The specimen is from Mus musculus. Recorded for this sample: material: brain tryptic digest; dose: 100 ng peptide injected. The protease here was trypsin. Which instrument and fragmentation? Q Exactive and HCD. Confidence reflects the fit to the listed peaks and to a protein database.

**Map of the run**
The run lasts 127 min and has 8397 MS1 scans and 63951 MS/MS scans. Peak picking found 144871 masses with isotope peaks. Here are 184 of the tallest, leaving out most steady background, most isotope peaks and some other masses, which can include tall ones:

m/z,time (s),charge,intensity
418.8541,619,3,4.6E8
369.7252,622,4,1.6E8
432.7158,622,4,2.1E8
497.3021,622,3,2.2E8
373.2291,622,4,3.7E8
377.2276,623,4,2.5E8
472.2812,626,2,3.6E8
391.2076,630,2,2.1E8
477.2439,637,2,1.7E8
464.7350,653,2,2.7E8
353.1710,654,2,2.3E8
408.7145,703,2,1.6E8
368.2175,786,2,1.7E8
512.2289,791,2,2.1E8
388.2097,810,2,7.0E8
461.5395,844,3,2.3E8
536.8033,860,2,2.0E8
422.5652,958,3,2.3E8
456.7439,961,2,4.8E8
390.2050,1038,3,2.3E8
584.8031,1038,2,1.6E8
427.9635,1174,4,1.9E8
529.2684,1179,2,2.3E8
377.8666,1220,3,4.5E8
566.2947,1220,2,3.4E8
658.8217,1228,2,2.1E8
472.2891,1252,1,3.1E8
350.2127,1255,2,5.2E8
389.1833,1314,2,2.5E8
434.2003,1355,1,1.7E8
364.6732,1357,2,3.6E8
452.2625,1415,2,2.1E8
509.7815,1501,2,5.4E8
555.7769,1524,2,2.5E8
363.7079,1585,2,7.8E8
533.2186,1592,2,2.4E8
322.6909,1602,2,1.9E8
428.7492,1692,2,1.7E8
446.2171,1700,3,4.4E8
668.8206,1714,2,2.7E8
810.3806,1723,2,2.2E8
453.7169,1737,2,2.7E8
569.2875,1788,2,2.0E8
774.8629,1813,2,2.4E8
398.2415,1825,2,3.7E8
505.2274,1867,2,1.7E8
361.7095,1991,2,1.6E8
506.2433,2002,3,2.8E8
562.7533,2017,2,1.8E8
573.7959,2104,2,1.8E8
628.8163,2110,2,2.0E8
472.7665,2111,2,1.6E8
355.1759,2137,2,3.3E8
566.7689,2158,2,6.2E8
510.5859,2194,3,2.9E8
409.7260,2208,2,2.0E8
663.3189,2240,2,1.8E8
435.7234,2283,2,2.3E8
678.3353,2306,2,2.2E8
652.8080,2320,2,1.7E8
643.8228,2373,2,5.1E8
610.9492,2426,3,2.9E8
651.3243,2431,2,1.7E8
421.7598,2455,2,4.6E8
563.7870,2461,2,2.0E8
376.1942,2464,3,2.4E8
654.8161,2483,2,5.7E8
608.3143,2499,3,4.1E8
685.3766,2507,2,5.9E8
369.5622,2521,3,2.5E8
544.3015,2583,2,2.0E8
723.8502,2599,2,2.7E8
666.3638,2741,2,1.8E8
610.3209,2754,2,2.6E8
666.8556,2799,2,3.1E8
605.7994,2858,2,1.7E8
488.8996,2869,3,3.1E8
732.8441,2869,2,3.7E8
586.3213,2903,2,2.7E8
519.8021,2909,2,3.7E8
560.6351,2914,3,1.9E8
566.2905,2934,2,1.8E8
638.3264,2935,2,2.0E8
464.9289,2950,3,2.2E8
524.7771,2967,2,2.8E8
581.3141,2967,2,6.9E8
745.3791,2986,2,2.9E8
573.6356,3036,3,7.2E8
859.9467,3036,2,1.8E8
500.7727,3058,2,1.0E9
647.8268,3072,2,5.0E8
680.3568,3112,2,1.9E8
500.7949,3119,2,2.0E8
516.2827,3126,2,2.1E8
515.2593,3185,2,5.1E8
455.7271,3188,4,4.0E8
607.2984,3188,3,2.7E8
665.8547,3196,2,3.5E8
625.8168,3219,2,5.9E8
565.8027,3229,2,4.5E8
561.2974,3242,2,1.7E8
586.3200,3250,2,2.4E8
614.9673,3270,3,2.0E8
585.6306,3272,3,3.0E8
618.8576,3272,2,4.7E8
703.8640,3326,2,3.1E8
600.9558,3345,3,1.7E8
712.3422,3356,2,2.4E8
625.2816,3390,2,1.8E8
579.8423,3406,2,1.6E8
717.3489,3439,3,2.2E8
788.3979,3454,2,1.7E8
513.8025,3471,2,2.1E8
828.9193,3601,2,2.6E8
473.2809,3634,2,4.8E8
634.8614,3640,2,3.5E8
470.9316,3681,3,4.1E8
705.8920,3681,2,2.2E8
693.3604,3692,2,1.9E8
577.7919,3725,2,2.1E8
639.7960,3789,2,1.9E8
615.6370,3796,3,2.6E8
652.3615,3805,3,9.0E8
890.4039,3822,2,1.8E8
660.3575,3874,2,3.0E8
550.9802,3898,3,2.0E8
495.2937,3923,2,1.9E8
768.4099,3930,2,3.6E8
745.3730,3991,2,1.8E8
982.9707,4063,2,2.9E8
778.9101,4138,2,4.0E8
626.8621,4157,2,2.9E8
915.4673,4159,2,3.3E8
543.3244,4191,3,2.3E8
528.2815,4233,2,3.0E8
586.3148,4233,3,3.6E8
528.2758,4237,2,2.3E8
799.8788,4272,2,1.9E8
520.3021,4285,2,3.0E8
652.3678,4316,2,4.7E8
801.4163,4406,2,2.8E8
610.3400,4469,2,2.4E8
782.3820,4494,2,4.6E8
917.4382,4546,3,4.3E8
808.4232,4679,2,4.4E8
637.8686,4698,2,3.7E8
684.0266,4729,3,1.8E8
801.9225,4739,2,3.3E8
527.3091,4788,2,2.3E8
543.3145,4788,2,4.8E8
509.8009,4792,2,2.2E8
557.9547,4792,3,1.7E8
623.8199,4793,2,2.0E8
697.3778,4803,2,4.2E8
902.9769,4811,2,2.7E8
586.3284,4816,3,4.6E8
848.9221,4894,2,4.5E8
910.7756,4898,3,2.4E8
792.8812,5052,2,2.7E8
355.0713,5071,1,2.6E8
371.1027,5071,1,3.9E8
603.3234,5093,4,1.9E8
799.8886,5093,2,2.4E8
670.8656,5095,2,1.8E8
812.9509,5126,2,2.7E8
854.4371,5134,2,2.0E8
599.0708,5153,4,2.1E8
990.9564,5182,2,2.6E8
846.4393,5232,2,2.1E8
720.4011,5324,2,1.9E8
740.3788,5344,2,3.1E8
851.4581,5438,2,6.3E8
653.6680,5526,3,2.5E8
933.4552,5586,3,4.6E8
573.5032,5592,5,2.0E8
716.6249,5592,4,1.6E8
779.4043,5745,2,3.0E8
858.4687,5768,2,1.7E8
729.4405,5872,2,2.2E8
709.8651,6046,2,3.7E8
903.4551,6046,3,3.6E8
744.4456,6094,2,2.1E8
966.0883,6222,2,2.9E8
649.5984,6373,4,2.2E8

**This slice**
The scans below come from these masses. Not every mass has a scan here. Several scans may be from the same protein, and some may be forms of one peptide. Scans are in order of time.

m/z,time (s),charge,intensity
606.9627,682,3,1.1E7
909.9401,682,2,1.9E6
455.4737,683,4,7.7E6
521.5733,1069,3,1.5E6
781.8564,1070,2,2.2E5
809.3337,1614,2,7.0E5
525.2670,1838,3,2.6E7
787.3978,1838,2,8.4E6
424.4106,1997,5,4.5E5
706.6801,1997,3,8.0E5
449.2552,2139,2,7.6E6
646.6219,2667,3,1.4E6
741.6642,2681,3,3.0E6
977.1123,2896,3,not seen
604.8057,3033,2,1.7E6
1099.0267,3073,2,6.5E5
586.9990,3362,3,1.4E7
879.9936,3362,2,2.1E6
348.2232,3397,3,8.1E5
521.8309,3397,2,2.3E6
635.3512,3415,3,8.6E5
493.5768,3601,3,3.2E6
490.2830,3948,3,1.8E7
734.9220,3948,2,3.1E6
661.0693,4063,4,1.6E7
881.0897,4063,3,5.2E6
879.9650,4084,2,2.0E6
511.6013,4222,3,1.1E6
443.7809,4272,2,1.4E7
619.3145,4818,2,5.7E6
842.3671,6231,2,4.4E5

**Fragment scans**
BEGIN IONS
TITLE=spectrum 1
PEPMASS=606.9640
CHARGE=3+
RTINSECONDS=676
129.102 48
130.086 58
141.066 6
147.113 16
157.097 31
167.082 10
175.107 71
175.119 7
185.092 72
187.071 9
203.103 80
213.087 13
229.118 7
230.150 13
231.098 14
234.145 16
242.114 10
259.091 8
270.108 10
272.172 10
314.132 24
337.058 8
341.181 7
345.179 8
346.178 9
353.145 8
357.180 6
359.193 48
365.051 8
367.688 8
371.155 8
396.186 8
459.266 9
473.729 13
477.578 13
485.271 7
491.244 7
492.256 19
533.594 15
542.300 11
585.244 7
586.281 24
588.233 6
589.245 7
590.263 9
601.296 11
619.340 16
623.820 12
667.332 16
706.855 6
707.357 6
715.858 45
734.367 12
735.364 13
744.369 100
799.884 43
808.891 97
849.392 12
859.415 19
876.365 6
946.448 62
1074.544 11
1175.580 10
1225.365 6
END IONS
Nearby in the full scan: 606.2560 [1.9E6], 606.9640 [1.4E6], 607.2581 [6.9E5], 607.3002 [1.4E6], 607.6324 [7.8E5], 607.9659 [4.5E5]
Proposed peptide: TTEGPSATKPDDKEQSK [99%]
Fragment assignments: 147.11 (y_1), 234.15 (y_2), 491.24 (y_4), 619.34 (y_5), 734.37 (y_6), 367.69 (y_6^2+), 849.39 (y_7), 946.45 (y_8), 473.73 (y_8^2+), 1074.54 (y_9), 1175.58 (y_10), 623.82 (y_11^2+), 667.33 (y_12^2+), 715.86 (y_13^2+), 744.37 (y_14^2+), 808.89 (y_15^2+), 859.42 (y_16^2+), 203.10 (b_2), 129.10 (y_1-18), 130.09 (y_1-17), 345.18 (y_3-17), 706.86 (y_13-18^2+), 735.36 (y_14-18^2+), 799.88 (y_15-18^2+), 185.09 (b_2-18), 314.13 (b_3-18), 371.16 (b_4-18), 175.11 (a_2), 187.07 (EG internal), 213.09 (PD internal), 230.15 (TK internal), 231.10 (TE internal), 242.11 (GPS internal), 341.18 (KPD internal), 485.27 (PSATK internal), 707.36 (y_13-18^2+ isotope)

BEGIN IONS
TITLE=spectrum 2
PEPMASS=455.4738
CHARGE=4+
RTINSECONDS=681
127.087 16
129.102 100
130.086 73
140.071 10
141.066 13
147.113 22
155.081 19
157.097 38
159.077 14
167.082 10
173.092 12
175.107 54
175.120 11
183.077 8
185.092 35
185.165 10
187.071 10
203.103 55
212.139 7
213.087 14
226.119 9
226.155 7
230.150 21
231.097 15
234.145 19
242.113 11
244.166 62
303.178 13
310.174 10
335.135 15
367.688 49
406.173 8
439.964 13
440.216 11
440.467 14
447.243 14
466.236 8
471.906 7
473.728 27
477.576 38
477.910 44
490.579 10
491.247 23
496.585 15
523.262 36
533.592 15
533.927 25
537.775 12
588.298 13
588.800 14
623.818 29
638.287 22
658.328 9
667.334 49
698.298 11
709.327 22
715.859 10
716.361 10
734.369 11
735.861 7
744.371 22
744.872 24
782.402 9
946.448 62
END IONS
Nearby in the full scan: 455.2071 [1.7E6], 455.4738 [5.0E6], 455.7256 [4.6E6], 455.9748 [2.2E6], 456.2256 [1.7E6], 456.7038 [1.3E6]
The same neutral mass as scan 1, in a different charge state and at about the same time. Recurring here: scan 1's y_6, y_6^2+, y_8, y_8^2+, y_11^2+, y_12^2+, y_13^2+ and y_14^2+.
Proposed peptide: TTEGPSATKPDDKEQSK [99%]
Fragment assignments: 147.11 (y_1), 234.15 (y_2), 491.25 (y_4), 310.17 (y_5^2+), 734.37 (y_6), 367.69 (y_6^2+), 946.45 (y_8), 473.73 (y_8^2+), 537.78 (y_9^2+), 588.30 (y_10^2+), 623.82 (y_11^2+), 667.33 (y_12^2+), 715.86 (y_13^2+), 477.58 (y_13^3+), 744.37 (y_14^2+), 496.59 (y_14^3+), 203.10 (b_2), 129.10 (y_1-18), 130.09 (y_1-17), 173.09 (y_3-17^2+), 716.36 (y_6-18), 658.33 (y_12-18^2+), 735.86 (y_14-17^2+), 185.09 (b_2-18), 175.11 (a_2), 127.09 (GP-28 internal), 141.07 (SA-18 internal), 155.08 (GP internal), 159.08 (SA internal), 187.07 (EG internal), 212.14 (TK-18 internal), 213.09 (PD internal), 226.16 (KP internal), 230.15 (TK internal), 231.10 (TE internal), 242.11 (GPS internal), 477.91 (y_13^3+ isotope), 588.80 (y_10^2+ isotope), 744.87 (y_14^2+ isotope)

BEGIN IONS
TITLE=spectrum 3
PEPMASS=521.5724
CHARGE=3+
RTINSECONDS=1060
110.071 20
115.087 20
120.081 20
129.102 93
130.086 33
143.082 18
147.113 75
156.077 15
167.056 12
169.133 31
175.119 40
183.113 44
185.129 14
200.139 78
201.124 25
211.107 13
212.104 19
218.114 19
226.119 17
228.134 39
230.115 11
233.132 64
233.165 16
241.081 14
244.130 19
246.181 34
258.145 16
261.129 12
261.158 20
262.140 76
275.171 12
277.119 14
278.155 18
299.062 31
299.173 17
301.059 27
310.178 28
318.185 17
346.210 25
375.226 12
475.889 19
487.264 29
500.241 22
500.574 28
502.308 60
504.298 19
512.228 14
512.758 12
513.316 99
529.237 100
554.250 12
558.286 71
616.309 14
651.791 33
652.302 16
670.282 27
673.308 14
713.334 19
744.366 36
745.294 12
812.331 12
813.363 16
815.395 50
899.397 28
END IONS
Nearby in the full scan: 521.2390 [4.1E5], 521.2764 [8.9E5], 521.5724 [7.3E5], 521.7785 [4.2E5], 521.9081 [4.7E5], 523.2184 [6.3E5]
Proposed peptide: M[Oxidation]LGGEEEKDPDAQK [90%]
Fragment assignments: 147.11 (y_1), 275.17 (y_2), 346.21 (y_3), 558.29 (y_5), 673.31 (y_6), 651.79 (y_12^2+), 261.13 (b_2), 129.10 (y_1-18), 130.09 (y_1-17), 258.15 (y_2-17), 233.13 (a_2), 500.24 (precursor-64^3+), 500.57 (precursor-64^3+ isotope)

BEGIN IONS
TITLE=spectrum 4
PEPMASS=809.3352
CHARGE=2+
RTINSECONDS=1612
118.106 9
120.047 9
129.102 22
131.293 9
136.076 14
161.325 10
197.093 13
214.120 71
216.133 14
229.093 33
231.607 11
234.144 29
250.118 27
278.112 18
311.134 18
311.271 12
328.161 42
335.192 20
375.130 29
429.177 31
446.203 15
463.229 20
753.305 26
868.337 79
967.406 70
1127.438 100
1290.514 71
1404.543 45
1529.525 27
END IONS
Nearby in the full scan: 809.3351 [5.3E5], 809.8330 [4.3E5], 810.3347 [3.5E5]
Proposed peptide: VNNYC[Carbamidomethyl]VDC[Carbamidomethyl]EETSK [99%]
Fragment assignments: 234.14 (y_2), 335.19 (y_3), 753.31 (y_6), 868.34 (y_7), 967.41 (y_8), 1127.44 (y_9), 1290.51 (y_10), 1404.54 (y_11), 214.12 (b_2), 328.16 (b_3), 129.10 (y_1-18), 216.13 (y_2-18), 197.09 (b_2-17), 311.13 (b_3-17), 229.09 (NN internal), 250.12 (NY-28 internal), 278.11 (NY internal), 136.08 (imm. Y)

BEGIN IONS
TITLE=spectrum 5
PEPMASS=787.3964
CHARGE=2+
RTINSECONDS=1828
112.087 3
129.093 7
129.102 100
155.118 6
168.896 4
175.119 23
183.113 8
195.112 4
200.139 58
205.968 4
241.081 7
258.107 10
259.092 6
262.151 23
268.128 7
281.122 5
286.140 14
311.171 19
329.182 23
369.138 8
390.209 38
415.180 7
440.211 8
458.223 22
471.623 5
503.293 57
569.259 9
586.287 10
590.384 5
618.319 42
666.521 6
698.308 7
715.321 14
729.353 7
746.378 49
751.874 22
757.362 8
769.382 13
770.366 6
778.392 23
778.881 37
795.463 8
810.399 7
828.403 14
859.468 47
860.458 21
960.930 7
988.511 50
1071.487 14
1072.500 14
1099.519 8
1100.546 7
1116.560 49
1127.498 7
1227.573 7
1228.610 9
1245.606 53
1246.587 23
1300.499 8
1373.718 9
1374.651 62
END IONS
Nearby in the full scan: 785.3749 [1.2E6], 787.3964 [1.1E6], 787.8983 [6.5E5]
Proposed peptide: AKEEQELQDIQSR [99%]
Fragment assignments: 175.12 (y_1), 262.15 (y_2), 390.21 (y_3), 503.29 (y_4), 618.32 (y_5), 746.38 (y_6), 859.47 (y_7), 988.51 (y_8), 1116.56 (y_9), 1245.61 (y_10), 1374.65 (y_11), 751.87 (y_12^2+), 200.14 (b_2), 329.18 (b_3), 458.22 (b_4), 586.29 (b_5), 715.32 (b_6), 828.40 (b_7), 1071.49 (b_9), 729.35 (y_6-17), 183.11 (b_2-17), 311.17 (b_3-18), 440.21 (b_4-18), 569.26 (b_5-17), 698.31 (b_6-17), 810.40 (b_7-18), 778.39 (precursor-18^2+), 778.88 (precursor-17^2+), 241.08 (EE-18 internal), 258.11 (EQ internal), 259.09 (EE internal), 112.09 (imm. R-17)

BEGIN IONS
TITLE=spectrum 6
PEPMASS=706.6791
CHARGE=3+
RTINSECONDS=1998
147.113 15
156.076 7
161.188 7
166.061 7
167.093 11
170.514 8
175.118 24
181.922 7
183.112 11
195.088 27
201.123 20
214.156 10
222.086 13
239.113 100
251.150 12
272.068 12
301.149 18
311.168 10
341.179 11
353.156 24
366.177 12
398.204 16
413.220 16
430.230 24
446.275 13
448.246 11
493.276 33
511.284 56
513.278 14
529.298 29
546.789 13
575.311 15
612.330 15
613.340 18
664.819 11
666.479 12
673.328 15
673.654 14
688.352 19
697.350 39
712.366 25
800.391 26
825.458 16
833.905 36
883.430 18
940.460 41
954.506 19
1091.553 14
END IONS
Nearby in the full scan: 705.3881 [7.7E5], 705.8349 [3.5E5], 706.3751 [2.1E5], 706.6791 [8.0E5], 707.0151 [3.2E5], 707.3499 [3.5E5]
Proposed peptide: THNVC[Carbamidomethyl]ASASVHEIHESALR [99%]
Fragment assignments: 175.12 (y_1), 446.28 (y_4), 575.31 (y_5), 712.37 (y_6), 825.46 (y_7), 954.51 (y_8), 1091.55 (y_9), 833.91 (y_15^2+), 883.43 (y_16^2+), 940.46 (y_17^2+), 239.11 (b_2), 353.16 (b_3), 366.18 (VHE internal)

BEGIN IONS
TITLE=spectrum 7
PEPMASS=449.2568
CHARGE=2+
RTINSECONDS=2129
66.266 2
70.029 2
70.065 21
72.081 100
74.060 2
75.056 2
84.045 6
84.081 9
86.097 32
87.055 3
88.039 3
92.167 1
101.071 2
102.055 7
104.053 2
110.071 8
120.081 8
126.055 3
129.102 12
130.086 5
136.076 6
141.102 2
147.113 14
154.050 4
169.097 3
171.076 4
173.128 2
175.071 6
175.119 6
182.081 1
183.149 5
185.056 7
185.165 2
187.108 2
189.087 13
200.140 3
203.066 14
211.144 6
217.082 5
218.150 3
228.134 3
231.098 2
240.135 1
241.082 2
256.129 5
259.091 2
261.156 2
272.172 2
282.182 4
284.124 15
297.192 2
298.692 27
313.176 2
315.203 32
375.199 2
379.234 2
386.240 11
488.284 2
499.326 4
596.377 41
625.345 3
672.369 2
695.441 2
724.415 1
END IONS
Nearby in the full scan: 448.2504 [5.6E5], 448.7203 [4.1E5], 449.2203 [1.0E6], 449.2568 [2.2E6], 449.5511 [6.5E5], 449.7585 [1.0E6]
Proposed peptide: DSVPLAPAK [99%]
Fragment assignments: 147.11 (y_1), 218.15 (y_2), 315.20 (y_3), 386.24 (y_4), 499.33 (y_5), 596.38 (y_6), 298.69 (y_6^2+), 695.44 (y_7), 203.07 (b_2), 129.10 (y_1-18), 130.09 (y_1-17), 200.14 (y_2-18), 297.19 (y_3-18), 185.06 (b_2-18), 284.12 (b_3-18), 88.04 (a_1), 175.07 (a_2), 141.10 (AP-28 internal), 169.10 (AP internal), 183.15 (PL-28 internal), 187.11 (SV internal), 211.14 (PL internal), 240.14 (APA internal), 282.18 (PLA internal), 379.23 (PLAP internal), 70.07 (imm. P), 72.08 (imm. V), 84.08 (imm. K-17), 86.10 (imm. L/I)
Another precursor seems to contribute: SEEEFVHINNK [z=3] - 217.08 (b_2), 261.16 (y_2), 375.20 (y_3), 488.28 (y_4), 625.35 (y_5), 724.42 (y_6)

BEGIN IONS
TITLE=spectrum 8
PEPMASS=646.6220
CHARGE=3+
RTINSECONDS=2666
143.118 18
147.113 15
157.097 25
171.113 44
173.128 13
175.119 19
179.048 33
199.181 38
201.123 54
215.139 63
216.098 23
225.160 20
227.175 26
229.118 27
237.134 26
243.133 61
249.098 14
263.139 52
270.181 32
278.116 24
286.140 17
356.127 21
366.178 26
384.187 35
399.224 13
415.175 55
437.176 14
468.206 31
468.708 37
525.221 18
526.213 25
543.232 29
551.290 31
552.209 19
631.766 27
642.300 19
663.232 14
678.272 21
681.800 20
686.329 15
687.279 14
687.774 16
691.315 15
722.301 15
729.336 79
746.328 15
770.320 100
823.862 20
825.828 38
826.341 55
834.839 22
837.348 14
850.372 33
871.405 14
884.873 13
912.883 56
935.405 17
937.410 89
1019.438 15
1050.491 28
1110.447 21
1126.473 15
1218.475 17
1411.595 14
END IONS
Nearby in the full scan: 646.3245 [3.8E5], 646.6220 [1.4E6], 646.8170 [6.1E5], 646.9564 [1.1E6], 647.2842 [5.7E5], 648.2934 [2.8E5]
Proposed peptide: LGVEPSHDDC[Carbamidomethyl]VSVQHVC[Carbamidomethyl] [99%]
Fragment assignments: 179.05 (y_1), 278.12 (y_2), 415.18 (y_3), 543.23 (y_4), 642.30 (y_5), 729.34 (y_6), 1218.48 (y_10), 678.27 (y_11^2+), 770.32 (y_13^2+), 834.84 (y_14^2+), 912.88 (y_16^2+), 171.11 (b_2), 270.18 (b_3), 399.22 (b_4), 1110.45 (b_10), 525.22 (y_4-18), 526.21 (y_4-17), 825.83 (y_14-18^2+), 871.41 (b_16-18^2+), 143.12 (a_2), 286.14 (GVE internal), 437.18 (PSHD internal)

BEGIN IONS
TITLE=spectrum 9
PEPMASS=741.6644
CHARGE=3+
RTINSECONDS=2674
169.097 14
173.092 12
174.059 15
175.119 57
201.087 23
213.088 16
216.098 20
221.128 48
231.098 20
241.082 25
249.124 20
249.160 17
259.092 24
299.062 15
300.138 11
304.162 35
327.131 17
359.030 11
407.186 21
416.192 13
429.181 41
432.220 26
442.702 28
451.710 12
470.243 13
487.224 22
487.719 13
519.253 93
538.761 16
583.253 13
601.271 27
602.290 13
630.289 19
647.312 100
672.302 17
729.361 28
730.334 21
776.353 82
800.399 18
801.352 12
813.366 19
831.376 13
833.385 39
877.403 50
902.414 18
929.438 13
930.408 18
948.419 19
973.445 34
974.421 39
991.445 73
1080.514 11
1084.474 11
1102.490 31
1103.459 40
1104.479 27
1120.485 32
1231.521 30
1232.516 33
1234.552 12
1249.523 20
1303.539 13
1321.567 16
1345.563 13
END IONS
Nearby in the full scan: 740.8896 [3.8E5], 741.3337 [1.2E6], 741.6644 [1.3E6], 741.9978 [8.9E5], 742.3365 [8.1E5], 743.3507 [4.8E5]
Proposed peptide: [Carbamyl]-MKPAMETAAEENTEQSQER [60%]; MK[Carbamyl]PAMETAAEENTEQSQER [20%]
Fragment assignments, taking the likeliest candidate: 175.12 (y_1), 304.16 (y_2), 432.22 (y_3), 519.25 (y_4), 647.31 (y_5), 776.35 (y_6), 877.40 (y_7), 991.45 (y_8), 1120.49 (y_9), 1249.52 (y_10), 1232.52 (b_11), 630.29 (y_5-17), 974.42 (y_8-17), 487.22 (y_8-18^2+), 1103.46 (y_9-17), 1231.52 (y_10-18), 1303.54 (y_11-17), 169.10 (PA internal), 173.09 (TA internal), 201.09 (AE internal), 213.09 (ET-18 internal), 216.10 (NT internal), 231.10 (ET internal), 241.08 (EE-18 internal), 259.09 (EE internal), 300.14 (PAM internal), 429.18 (PAME internal)

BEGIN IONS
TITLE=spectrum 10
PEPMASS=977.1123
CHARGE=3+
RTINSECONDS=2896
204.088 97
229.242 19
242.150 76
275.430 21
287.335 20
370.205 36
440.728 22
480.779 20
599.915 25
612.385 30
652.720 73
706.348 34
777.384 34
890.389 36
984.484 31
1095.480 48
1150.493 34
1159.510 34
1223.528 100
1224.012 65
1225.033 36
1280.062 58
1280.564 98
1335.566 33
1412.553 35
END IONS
Proposed peptide: GALQIEQSEESDQ[Deamidated]GKYEC[Carbamidomethyl]VATNSAGTR [60%]; GALQIEQ[Deamidated]SEESDQGKYEC[Carbamidomethyl]VATNSAGTR [10%]; GALQIEQSEESDQGKYEC[Carbamidomethyl]VATNSAGTR isolated at M+1 [10%]
Fragment assignments, taking the likeliest candidate: 706.35 (y_7), 777.38 (y_8), 1095.48 (y_20^2+), 1159.51 (y_21^2+), 1224.01 (y_22^2+), 1280.56 (y_23^2+), 242.15 (b_3), 370.21 (b_4), 1150.49 (y_21-18^2+), 1335.57 (y_24-18^2+)

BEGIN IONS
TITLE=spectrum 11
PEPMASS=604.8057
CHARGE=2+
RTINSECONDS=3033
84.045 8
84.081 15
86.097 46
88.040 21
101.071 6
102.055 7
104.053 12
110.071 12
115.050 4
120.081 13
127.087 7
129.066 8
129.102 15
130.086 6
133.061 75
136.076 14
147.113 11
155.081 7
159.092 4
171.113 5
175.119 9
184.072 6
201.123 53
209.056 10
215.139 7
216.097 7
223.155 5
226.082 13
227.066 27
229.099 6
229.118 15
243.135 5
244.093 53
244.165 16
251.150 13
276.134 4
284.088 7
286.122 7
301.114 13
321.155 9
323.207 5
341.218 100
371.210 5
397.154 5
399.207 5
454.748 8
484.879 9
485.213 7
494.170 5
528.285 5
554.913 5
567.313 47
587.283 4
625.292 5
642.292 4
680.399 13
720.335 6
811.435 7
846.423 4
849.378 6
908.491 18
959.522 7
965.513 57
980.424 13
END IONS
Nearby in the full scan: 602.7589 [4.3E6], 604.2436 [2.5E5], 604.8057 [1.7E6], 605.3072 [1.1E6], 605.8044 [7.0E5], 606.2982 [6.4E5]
Proposed peptide: DQGPMLPEPPK [99%]
Fragment assignments: 147.11 (y_1), 244.17 (y_2), 341.22 (y_3), 567.31 (y_5), 680.40 (y_6), 811.44 (y_7), 908.49 (y_8), 454.75 (y_8^2+), 965.51 (y_9), 244.09 (b_2), 301.11 (b_3), 642.29 (b_6), 129.10 (y_1-18), 130.09 (y_1-17), 323.21 (y_3-18), 226.08 (b_2-18), 227.07 (b_2-17), 284.09 (b_3-17), 88.04 (a_1), 216.10 (a_2), 127.09 (GP-28 internal), 155.08 (GP internal), 229.10 (PM internal), 286.12 (GPM internal), 399.21 (GPML internal), 84.05 (imm. E-18), 84.08 (imm. K-17), 86.10 (imm. L/I), 101.07 (imm. Q), 102.06 (imm. E), 104.05 (imm. M)

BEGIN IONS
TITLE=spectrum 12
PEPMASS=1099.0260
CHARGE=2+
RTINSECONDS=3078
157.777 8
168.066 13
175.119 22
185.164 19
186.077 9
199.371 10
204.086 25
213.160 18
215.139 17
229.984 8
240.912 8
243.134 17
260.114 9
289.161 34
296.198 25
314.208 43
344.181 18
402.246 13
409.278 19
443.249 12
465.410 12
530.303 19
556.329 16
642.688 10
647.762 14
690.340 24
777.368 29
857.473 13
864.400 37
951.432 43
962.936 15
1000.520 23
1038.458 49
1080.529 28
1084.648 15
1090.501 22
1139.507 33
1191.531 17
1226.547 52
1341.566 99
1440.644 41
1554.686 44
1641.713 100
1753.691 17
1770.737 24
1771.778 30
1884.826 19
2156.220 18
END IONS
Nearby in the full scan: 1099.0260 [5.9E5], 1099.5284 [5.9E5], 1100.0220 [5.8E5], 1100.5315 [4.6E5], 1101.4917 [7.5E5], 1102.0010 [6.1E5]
Proposed peptide: VLTLESNVDSTSSSSC[Carbamidomethyl]QINR [99%]
Fragment assignments: 175.12 (y_1), 289.16 (y_2), 402.25 (y_3), 530.30 (y_4), 690.34 (y_5), 777.37 (y_6), 864.40 (y_7), 951.43 (y_8), 1038.46 (y_9), 1139.51 (y_10), 1226.55 (y_11), 1341.57 (y_12), 1440.64 (y_13), 1554.69 (y_14), 1641.71 (y_15), 1770.74 (y_16), 213.16 (b_2), 314.21 (b_3), 556.33 (b_5), 296.20 (b_3-18), 409.28 (b_4-18), 185.16 (a_2), 1090.50 (precursor-17^2+), 215.14 (LT internal), 243.13 (LE internal), 344.18 (TLE internal)

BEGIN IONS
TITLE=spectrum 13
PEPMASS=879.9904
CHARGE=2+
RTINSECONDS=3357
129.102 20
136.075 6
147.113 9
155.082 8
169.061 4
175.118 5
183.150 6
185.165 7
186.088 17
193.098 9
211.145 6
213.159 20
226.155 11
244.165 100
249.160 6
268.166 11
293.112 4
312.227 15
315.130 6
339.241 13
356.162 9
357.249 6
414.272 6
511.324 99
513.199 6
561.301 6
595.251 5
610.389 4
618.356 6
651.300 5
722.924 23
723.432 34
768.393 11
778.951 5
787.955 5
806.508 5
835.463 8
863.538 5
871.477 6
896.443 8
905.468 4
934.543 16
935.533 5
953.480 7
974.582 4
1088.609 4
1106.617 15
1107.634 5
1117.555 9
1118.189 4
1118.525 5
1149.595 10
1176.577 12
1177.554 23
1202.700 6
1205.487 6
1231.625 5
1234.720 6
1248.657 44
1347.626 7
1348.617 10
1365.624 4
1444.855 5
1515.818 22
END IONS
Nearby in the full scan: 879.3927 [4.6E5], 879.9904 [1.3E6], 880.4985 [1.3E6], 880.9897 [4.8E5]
Proposed peptide: GQEPLKDQGPVVPGLPK [99%]
Fragment assignments: 147.11 (y_1), 244.17 (y_2), 357.25 (y_3), 414.27 (y_4), 511.32 (y_5), 610.39 (y_6), 806.51 (y_8), 863.54 (y_9), 1106.62 (y_11), 1234.72 (y_12), 1444.86 (y_14), 722.92 (y_14^2+), 186.09 (b_2), 315.13 (b_3), 768.39 (b_7), 896.44 (b_8), 953.48 (b_9), 1149.60 (b_11), 1248.66 (b_12), 1515.82 (b_15), 129.10 (y_1-18), 226.16 (y_2-18), 339.24 (y_3-18), 974.58 (y_10-17), 1088.61 (y_11-18), 169.06 (b_2-17), 1231.63 (b_12-17), 871.48 (precursor-17^2+), 155.08 (GP internal), 183.15 (PL-28 internal), 211.15 (PL internal), 268.17 (PGL internal), 723.43 (y_14^2+ isotope)

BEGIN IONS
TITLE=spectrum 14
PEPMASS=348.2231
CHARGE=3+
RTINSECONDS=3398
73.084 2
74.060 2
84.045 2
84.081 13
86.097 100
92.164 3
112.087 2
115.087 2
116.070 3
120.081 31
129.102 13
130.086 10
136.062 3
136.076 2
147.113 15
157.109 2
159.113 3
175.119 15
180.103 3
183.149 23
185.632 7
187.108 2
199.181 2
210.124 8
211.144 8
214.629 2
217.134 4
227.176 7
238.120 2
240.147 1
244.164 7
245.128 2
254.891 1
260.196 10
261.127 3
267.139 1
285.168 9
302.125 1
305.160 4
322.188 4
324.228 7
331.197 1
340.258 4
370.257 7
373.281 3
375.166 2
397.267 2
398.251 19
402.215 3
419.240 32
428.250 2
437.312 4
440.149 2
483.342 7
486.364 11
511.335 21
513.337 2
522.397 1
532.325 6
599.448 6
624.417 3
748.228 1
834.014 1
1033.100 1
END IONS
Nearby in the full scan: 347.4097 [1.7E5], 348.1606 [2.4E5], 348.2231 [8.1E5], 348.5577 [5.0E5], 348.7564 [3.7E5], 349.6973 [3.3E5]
Proposed peptide: RQILLPFR [99%]
Fragment assignments: 175.12 (y_1), 322.19 (y_2), 419.24 (y_3), 210.12 (y_3^2+), 532.33 (y_4), 285.17 (b_2), 398.25 (b_3), 511.34 (b_4), 624.42 (b_5), 157.11 (y_1-18), 305.16 (y_2-17), 402.22 (y_3-17), 370.26 (a_3), 483.34 (a_4), 183.15 (LP-28 internal), 199.18 (IL-28 internal), 211.14 (LP internal), 217.13 (PF-28 internal), 227.18 (IL internal), 245.13 (PF internal), 324.23 (LLP internal), 340.26 (ILL internal), 437.31 (ILLP internal), 84.05 (imm. Q-17), 86.10 (imm. L/I), 112.09 (imm. R-17), 120.08 (imm. F)

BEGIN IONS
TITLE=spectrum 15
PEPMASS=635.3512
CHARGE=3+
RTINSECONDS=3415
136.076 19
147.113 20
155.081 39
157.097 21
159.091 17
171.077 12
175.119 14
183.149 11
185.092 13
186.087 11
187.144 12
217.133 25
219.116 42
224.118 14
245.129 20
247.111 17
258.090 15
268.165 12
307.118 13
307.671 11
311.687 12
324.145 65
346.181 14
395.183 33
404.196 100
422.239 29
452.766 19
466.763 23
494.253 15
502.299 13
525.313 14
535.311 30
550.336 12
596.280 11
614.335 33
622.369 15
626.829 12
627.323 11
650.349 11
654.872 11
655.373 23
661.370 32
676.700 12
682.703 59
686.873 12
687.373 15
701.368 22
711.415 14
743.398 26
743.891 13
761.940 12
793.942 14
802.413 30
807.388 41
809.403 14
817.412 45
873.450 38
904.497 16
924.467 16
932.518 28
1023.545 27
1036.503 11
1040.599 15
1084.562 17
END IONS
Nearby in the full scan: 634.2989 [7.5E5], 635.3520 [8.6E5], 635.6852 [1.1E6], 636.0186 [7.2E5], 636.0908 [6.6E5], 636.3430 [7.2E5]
Proposed peptide: PGPGIKPGEVVATSPLPC[Carbamidomethyl]K [99%]
Fragment assignments: 147.11 (y_1), 404.20 (y_3), 614.34 (y_5), 307.67 (y_5^2+), 701.37 (y_6), 802.41 (y_7), 873.45 (y_8), 155.08 (b_2), 422.24 (b_5), 550.34 (b_6), 932.52 (b_10), 466.76 (b_10^2+), 687.37 (b_8-17), 268.17 (PGI internal)

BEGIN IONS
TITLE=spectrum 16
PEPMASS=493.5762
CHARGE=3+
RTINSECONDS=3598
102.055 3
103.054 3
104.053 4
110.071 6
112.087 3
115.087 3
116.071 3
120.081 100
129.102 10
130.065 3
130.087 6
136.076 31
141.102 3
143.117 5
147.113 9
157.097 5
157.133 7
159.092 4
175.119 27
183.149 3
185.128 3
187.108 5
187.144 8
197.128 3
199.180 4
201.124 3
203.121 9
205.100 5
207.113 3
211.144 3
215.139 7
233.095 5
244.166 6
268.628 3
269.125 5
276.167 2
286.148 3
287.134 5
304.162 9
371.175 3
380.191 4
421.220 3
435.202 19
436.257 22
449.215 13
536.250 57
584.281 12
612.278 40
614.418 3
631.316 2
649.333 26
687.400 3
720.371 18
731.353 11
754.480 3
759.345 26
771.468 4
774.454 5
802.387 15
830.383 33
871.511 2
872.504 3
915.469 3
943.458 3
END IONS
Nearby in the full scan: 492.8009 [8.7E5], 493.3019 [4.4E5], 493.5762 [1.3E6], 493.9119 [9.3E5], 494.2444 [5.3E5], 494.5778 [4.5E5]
Proposed peptide: REYYFAITMER [99%]
Fragment assignments: 175.12 (y_1), 304.16 (y_2), 435.20 (y_3), 536.25 (y_4), 268.63 (y_4^2+), 649.33 (y_5), 720.37 (y_6), 286.15 (b_2), 449.22 (b_3), 612.28 (b_4), 759.35 (b_5), 830.38 (b_6), 943.46 (b_7), 287.13 (y_2-17), 269.13 (b_2-17), 371.18 (b_5-18^2+), 421.22 (a_3), 584.28 (a_4), 731.35 (a_5), 802.39 (a_6), 915.47 (a_7), 157.13 (AI-28 internal), 185.13 (AI internal), 187.14 (IT-28 internal), 197.13 (IT-18 internal), 205.10 (TM-28 internal), 215.14 (IT internal), 233.10 (TM internal), 102.06 (imm. E), 104.05 (imm. M), 112.09 (imm. R-17), 120.08 (imm. F), 136.08 (imm. Y)

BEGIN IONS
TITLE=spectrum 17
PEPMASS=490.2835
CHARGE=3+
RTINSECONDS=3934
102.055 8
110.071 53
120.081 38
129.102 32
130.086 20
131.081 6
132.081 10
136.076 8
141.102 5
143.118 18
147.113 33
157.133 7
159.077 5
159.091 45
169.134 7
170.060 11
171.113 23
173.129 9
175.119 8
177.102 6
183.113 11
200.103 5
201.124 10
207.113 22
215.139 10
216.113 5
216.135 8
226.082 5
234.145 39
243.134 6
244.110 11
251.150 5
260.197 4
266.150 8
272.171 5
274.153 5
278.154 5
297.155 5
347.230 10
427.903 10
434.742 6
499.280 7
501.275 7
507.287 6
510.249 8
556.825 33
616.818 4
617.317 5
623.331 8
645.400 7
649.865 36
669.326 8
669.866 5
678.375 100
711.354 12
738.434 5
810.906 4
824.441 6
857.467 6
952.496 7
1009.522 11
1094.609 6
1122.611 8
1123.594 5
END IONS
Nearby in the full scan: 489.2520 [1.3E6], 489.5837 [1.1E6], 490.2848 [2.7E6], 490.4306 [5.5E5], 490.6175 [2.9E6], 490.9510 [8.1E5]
Proposed peptide: LGWVRPDLGQLSK [99%]
Fragment assignments: 147.11 (y_1), 234.15 (y_2), 347.23 (y_3), 857.47 (y_8), 507.29 (y_9^2+), 556.83 (y_10^2+), 649.87 (y_11^2+), 678.38 (y_12^2+), 171.11 (b_2), 824.44 (b_7), 1122.61 (b_10), 129.10 (y_1-18), 130.09 (y_1-17), 216.14 (y_2-18), 669.87 (y_12-17^2+), 143.12 (a_2), 1094.61 (a_10), 173.13 (LS-28 internal), 183.11 (LS-18 internal), 201.12 (LS internal), 216.11 (GW-28 internal), 244.11 (GW internal), 499.28 (GWVR internal), 159.09 (imm. W)

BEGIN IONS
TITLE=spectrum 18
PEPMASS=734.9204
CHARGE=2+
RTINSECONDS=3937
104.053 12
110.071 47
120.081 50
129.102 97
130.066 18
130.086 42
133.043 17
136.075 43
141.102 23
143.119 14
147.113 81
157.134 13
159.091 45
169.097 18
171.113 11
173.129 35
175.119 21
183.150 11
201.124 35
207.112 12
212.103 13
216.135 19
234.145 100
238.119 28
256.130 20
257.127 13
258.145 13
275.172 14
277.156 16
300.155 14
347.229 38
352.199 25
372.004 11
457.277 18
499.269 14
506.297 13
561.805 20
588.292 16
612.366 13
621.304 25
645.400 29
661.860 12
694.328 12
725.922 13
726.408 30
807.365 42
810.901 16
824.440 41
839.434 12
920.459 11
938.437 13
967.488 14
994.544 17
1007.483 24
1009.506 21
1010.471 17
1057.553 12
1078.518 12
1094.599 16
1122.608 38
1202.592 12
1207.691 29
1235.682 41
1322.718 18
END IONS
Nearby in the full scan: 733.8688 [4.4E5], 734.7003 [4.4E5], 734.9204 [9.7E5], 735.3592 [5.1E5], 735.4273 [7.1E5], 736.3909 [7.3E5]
Same neutral mass as scan 17, in a different charge state and at about the same time. The peaks in common include that scan's b_2, b_7, b_10, y_1, y_2 and y_3.
Proposed peptide: LGWVRPDLGQLSK [99%]
Fragment assignments: 147.11 (y_1), 234.15 (y_2), 347.23 (y_3), 645.40 (y_6), 171.11 (b_2), 612.37 (b_5), 824.44 (b_7), 994.54 (b_9), 1122.61 (b_10), 561.81 (b_10^2+), 1235.68 (b_11), 1322.72 (b_12), 661.86 (b_12^2+), 129.10 (y_1-18), 130.09 (y_1-17), 216.14 (y_2-18), 457.28 (y_4-18), 143.12 (a_2), 1207.69 (a_11), 725.92 (precursor-18^2+), 726.41 (precursor-17^2+), 173.13 (LS-28 internal), 201.12 (LS internal), 159.09 (imm. W)

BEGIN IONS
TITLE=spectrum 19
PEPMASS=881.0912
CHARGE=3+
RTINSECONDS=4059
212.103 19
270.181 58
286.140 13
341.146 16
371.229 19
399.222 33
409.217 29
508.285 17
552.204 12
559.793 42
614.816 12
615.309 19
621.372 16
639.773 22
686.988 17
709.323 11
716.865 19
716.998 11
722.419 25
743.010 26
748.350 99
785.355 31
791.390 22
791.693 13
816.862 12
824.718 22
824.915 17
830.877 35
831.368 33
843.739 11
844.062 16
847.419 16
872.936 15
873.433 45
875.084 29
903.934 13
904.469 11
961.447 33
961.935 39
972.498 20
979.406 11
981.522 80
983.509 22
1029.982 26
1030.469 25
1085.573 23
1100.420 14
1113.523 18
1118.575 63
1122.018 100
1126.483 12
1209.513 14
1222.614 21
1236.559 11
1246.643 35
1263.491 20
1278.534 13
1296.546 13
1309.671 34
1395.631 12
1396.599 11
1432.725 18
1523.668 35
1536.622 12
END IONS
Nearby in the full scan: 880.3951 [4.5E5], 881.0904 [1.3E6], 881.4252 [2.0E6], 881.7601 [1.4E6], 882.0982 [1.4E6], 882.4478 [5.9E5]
Against scan 8, this peptide measures about 703.41 Da heavier. The peaks in common include that scan's b_3 and b_4. Moved by the same mass, divided by the ion's charge: that scan's y_2 to 981.52 (y_8 here), y_3 to 1118.58 (y_9 here), y_4 to 1246.64 (y_10 here), y_6 to 1432.73 (y_12 here), y_11^2+ to 1029.98 (y_17^2+ here).
Proposed peptide: LGVEPSHDDC[Carbamidomethyl]VSVQHVC[Carbamidomethyl]TIVSFR [99%]
Fragment assignments: 409.22 (y_3), 508.29 (y_4), 621.37 (y_5), 722.42 (y_6), 981.52 (y_8), 1118.58 (y_9), 559.79 (y_9^2+), 1246.64 (y_10), 1432.73 (y_12), 716.87 (y_12^2+), 903.93 (y_15^2+), 961.45 (y_16^2+), 1029.98 (y_17^2+), 1122.02 (y_19^2+), 270.18 (b_3), 399.22 (b_4), 1209.51 (b_11), 1296.55 (b_12), 1395.63 (b_13), 1523.67 (b_14), 830.88 (b_15^2+), 614.82 (y_10-18^2+), 615.31 (y_10-17^2+), 1113.52 (y_19-17^2+), 1278.53 (b_12-18), 639.77 (b_12-18^2+), 371.23 (a_4), 875.08 (precursor-18^3+), 286.14 (GVE internal), 552.20 (PSHDD internal)

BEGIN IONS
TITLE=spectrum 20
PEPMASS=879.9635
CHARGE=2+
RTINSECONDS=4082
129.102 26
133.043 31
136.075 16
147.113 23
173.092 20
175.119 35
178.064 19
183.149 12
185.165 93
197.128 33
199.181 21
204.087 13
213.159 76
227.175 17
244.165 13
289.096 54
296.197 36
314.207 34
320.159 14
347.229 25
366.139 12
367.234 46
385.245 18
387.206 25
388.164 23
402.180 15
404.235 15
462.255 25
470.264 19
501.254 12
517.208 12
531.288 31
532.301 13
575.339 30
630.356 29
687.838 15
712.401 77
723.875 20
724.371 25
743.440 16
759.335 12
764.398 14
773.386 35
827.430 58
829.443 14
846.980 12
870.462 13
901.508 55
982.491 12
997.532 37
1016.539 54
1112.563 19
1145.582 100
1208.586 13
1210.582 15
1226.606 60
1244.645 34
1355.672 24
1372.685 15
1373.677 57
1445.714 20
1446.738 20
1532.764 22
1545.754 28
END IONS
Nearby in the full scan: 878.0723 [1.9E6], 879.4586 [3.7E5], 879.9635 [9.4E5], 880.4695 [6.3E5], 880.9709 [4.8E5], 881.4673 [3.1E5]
Proposed peptide: ILC[Carbamidomethyl]QVEDGTIVQLDR [99%]
Fragment assignments: 175.12 (y_1), 531.29 (y_4), 630.36 (y_5), 743.44 (y_6), 901.51 (y_8), 1016.54 (y_9), 1145.58 (y_10), 1244.65 (y_11), 227.18 (b_2), 387.21 (b_3), 1355.67 (y_12-17), 199.18 (a_2), 296.20 (TIV-18 internal), 314.21 (TIV internal), 388.16 (C[Carbamidomethyl]QV internal), 402.18 (LC[Carbamidomethyl]Q internal), 517.21 (C[Carbamidomethyl]QVE internal), 133.04 (imm. C(cam))

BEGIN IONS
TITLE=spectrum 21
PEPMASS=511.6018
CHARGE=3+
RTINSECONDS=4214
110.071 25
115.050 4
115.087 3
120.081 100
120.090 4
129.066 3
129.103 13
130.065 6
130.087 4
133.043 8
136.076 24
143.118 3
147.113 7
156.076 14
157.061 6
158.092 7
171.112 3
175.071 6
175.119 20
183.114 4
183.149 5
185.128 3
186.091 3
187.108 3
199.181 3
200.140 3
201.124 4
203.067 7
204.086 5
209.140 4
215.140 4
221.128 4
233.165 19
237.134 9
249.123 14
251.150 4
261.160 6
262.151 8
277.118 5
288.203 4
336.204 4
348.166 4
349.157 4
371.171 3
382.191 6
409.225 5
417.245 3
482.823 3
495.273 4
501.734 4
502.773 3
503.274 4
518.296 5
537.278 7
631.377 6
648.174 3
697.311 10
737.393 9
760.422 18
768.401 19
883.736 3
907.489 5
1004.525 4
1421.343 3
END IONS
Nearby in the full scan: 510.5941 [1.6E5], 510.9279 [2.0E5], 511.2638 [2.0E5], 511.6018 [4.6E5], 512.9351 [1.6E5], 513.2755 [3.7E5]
Proposed peptide: LHMLLEVC[Carbamidomethyl]QFSR [99%]
Fragment assignments: 175.12 (y_1), 262.15 (y_2), 537.28 (y_4), 697.31 (y_5), 349.16 (y_5^2+), 251.15 (b_2), 382.19 (b_3), 495.27 (b_4), 737.39 (b_6), 158.09 (y_1-17), 110.07 (imm. H), 120.08 (imm. F), 133.04 (imm. C(cam))
Another precursor seems to contribute: IFELTELR [z=2] - 261.16 (b_2), 288.20 (y_2), 417.25 (y_3), 518.30 (y_4), 631.38 (y_5), 760.42 (y_6), 907.49 (y_7)

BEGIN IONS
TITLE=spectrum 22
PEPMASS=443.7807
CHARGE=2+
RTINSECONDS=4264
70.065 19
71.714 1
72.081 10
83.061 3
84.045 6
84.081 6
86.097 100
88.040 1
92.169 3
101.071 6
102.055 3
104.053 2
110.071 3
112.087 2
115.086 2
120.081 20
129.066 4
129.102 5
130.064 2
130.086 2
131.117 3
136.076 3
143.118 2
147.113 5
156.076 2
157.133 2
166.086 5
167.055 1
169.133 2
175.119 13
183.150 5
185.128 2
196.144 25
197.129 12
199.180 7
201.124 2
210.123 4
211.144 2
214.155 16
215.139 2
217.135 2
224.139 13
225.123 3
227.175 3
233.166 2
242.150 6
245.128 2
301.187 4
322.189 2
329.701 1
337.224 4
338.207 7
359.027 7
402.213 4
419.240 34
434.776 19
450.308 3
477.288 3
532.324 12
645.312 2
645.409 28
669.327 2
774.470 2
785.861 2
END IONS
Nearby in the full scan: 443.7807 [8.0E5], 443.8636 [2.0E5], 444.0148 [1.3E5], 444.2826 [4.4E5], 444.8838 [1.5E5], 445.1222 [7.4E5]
Compared with scan 14, the neutral mass is about 156.10 Da lighter. Shared peaks include that scan's y_1, y_2, y_3 and y_4. Moved by the same mass: scan 14's b_3 to 242.15 (b_2 here).
Proposed peptide: QILLPFR [99%]
Fragment assignments: 175.12 (y_1), 322.19 (y_2), 419.24 (y_3), 532.32 (y_4), 645.41 (y_5), 242.15 (b_2), 402.21 (y_3-17), 224.14 (b_2-18), 225.12 (b_2-17), 337.22 (b_3-18), 338.21 (b_3-17), 450.31 (b_4-18), 101.07 (a_1), 214.16 (a_2), 434.78 (precursor-18^2+), 183.15 (LP-28 internal), 199.18 (IL-28 internal), 211.14 (LP internal), 217.14 (PF-28 internal), 227.18 (IL internal), 245.13 (PF internal), 70.07 (imm. P), 84.05 (imm. Q-17), 86.10 (imm. L/I), 112.09 (imm. R-17), 120.08 (imm. F)

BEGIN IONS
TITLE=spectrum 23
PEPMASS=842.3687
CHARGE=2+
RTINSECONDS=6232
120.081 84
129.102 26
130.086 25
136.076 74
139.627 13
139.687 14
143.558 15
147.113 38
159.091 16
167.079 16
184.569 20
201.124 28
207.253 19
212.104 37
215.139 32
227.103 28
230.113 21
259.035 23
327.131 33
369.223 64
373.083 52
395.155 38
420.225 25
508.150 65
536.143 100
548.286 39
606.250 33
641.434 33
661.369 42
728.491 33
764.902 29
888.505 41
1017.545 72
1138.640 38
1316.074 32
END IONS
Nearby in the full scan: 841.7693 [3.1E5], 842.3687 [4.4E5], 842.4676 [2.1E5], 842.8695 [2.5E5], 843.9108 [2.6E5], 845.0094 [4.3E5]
Proposed peptide: C[Pyro-carbamidomethyl]DNYMENLLQC[Carbamidomethyl]IK [75%]
Fragment assignments: 147.11 (y_1), 420.23 (y_3), 548.29 (y_4), 661.37 (y_5), 888.51 (y_7), 1017.55 (y_8), 259.04 (b_2), 373.08 (b_3), 536.14 (b_4), 129.10 (y_1-18), 130.09 (y_1-17), 508.15 (a_4), 136.08 (imm. Y)

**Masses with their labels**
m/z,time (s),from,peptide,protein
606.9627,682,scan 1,TTEGPSATKPDDKEQSK,Map6
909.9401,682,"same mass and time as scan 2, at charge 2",TTEGPSATKPDDKEQSK,Map6
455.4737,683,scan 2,TTEGPSATKPDDKEQSK,Map6
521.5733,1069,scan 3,M[Oxidation]LGGEEEKDPDAQK,Cplx2
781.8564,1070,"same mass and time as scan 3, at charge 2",M[Oxidation]LGGEEEKDPDAQK,Cplx2
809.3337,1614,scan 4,VNNYC[Carbamidomethyl]VDC[Carbamidomethyl]EETSK,Sptb
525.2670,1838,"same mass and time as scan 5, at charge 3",AKEEQELQDIQSR,Gpm6b
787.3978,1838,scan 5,AKEEQELQDIQSR,Gpm6b
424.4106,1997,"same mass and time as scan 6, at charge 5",THNVC[Carbamidomethyl]ASASVHEIHESALR,Ccsap
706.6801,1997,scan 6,THNVC[Carbamidomethyl]ASASVHEIHESALR,Ccsap
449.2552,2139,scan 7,DSVPLAPAK,Map6
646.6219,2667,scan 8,LGVEPSHDDC[Carbamidomethyl]VSVQHVC[Carbamidomethyl],Hk1
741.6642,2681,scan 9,[Carbamyl]-MKPAMETAAEENTEQSQER (site uncertain),Gpm6b
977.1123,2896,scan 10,GALQIEQSEESDQ[Deamidated]GKYEC[Carbamidomethyl]VATNSAGTR (uncertain),"Ptprd, if the peptide is right"
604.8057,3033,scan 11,DQGPMLPEPPK,Map6
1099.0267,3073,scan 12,VLTLESNVDSTSSSSC[Carbamidomethyl]QINR,Strn
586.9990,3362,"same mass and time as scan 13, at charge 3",GQEPLKDQGPVVPGLPK,Map6
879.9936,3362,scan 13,GQEPLKDQGPVVPGLPK,Map6
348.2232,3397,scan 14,RQILLPFR,Ogdh
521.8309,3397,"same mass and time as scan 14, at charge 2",RQILLPFR,Ogdh
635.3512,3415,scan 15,PGPGIKPGEVVATSPLPC[Carbamidomethyl]K,Isyna1
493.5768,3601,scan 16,REYYFAITMER,Sucla2
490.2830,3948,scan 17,LGWVRPDLGQLSK,Ndufa8
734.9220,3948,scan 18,LGWVRPDLGQLSK,Ndufa8
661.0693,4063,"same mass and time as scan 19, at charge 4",LGVEPSHDDC[Carbamidomethyl]VSVQHVC[Carbamidomethyl]TIVSFR,Hk1
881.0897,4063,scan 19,LGVEPSHDDC[Carbamidomethyl]VSVQHVC[Carbamidomethyl]TIVSFR,Hk1
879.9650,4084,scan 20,ILC[Carbamidomethyl]QVEDGTIVQLDR,Dgki
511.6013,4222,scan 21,LHMLLEVC[Carbamidomethyl]QFSR,Sptb
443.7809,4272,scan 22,QILLPFR,Ogdh
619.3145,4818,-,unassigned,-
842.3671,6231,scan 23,C[Pyro-carbamidomethyl]DNYMENLLQC[Carbamidomethyl]IK (uncertain),"Prodh, if the peptide is right"

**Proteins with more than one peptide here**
- Scans 1, 2, 7, 11 and 13: 4 peptides of Microtubule-associated protein 6 (Map6, Q7TSJ2). These scans cover residues 541-557, 602-618, 676-684 and 819-829 of its 906 residues.
- Scans 4 and 21: 2 peptides of Spectrin beta chain, erythrocytic (Sptb, P15508). These scans cover residues 948-960 and 1996-2007 of its 2128 residues.
- Scans 5 and 9: 2 peptides of Neuronal membrane glycoprotein M6-b (Gpm6b, P35803). These scans cover residues 1-19 and 307-319 of its 328 residues.
- Scans 8 and 19: 2 peptides of Hexokinase-1 (Hk1, P17710). These scans cover residues 415-437 of its 974 residues.
- Scans 14 and 22: 2 peptides of 2-oxoglutarate dehydrogenase complex component E1 (Ogdh, Q60597). These scans cover residues 844-851 of its 1023 residues.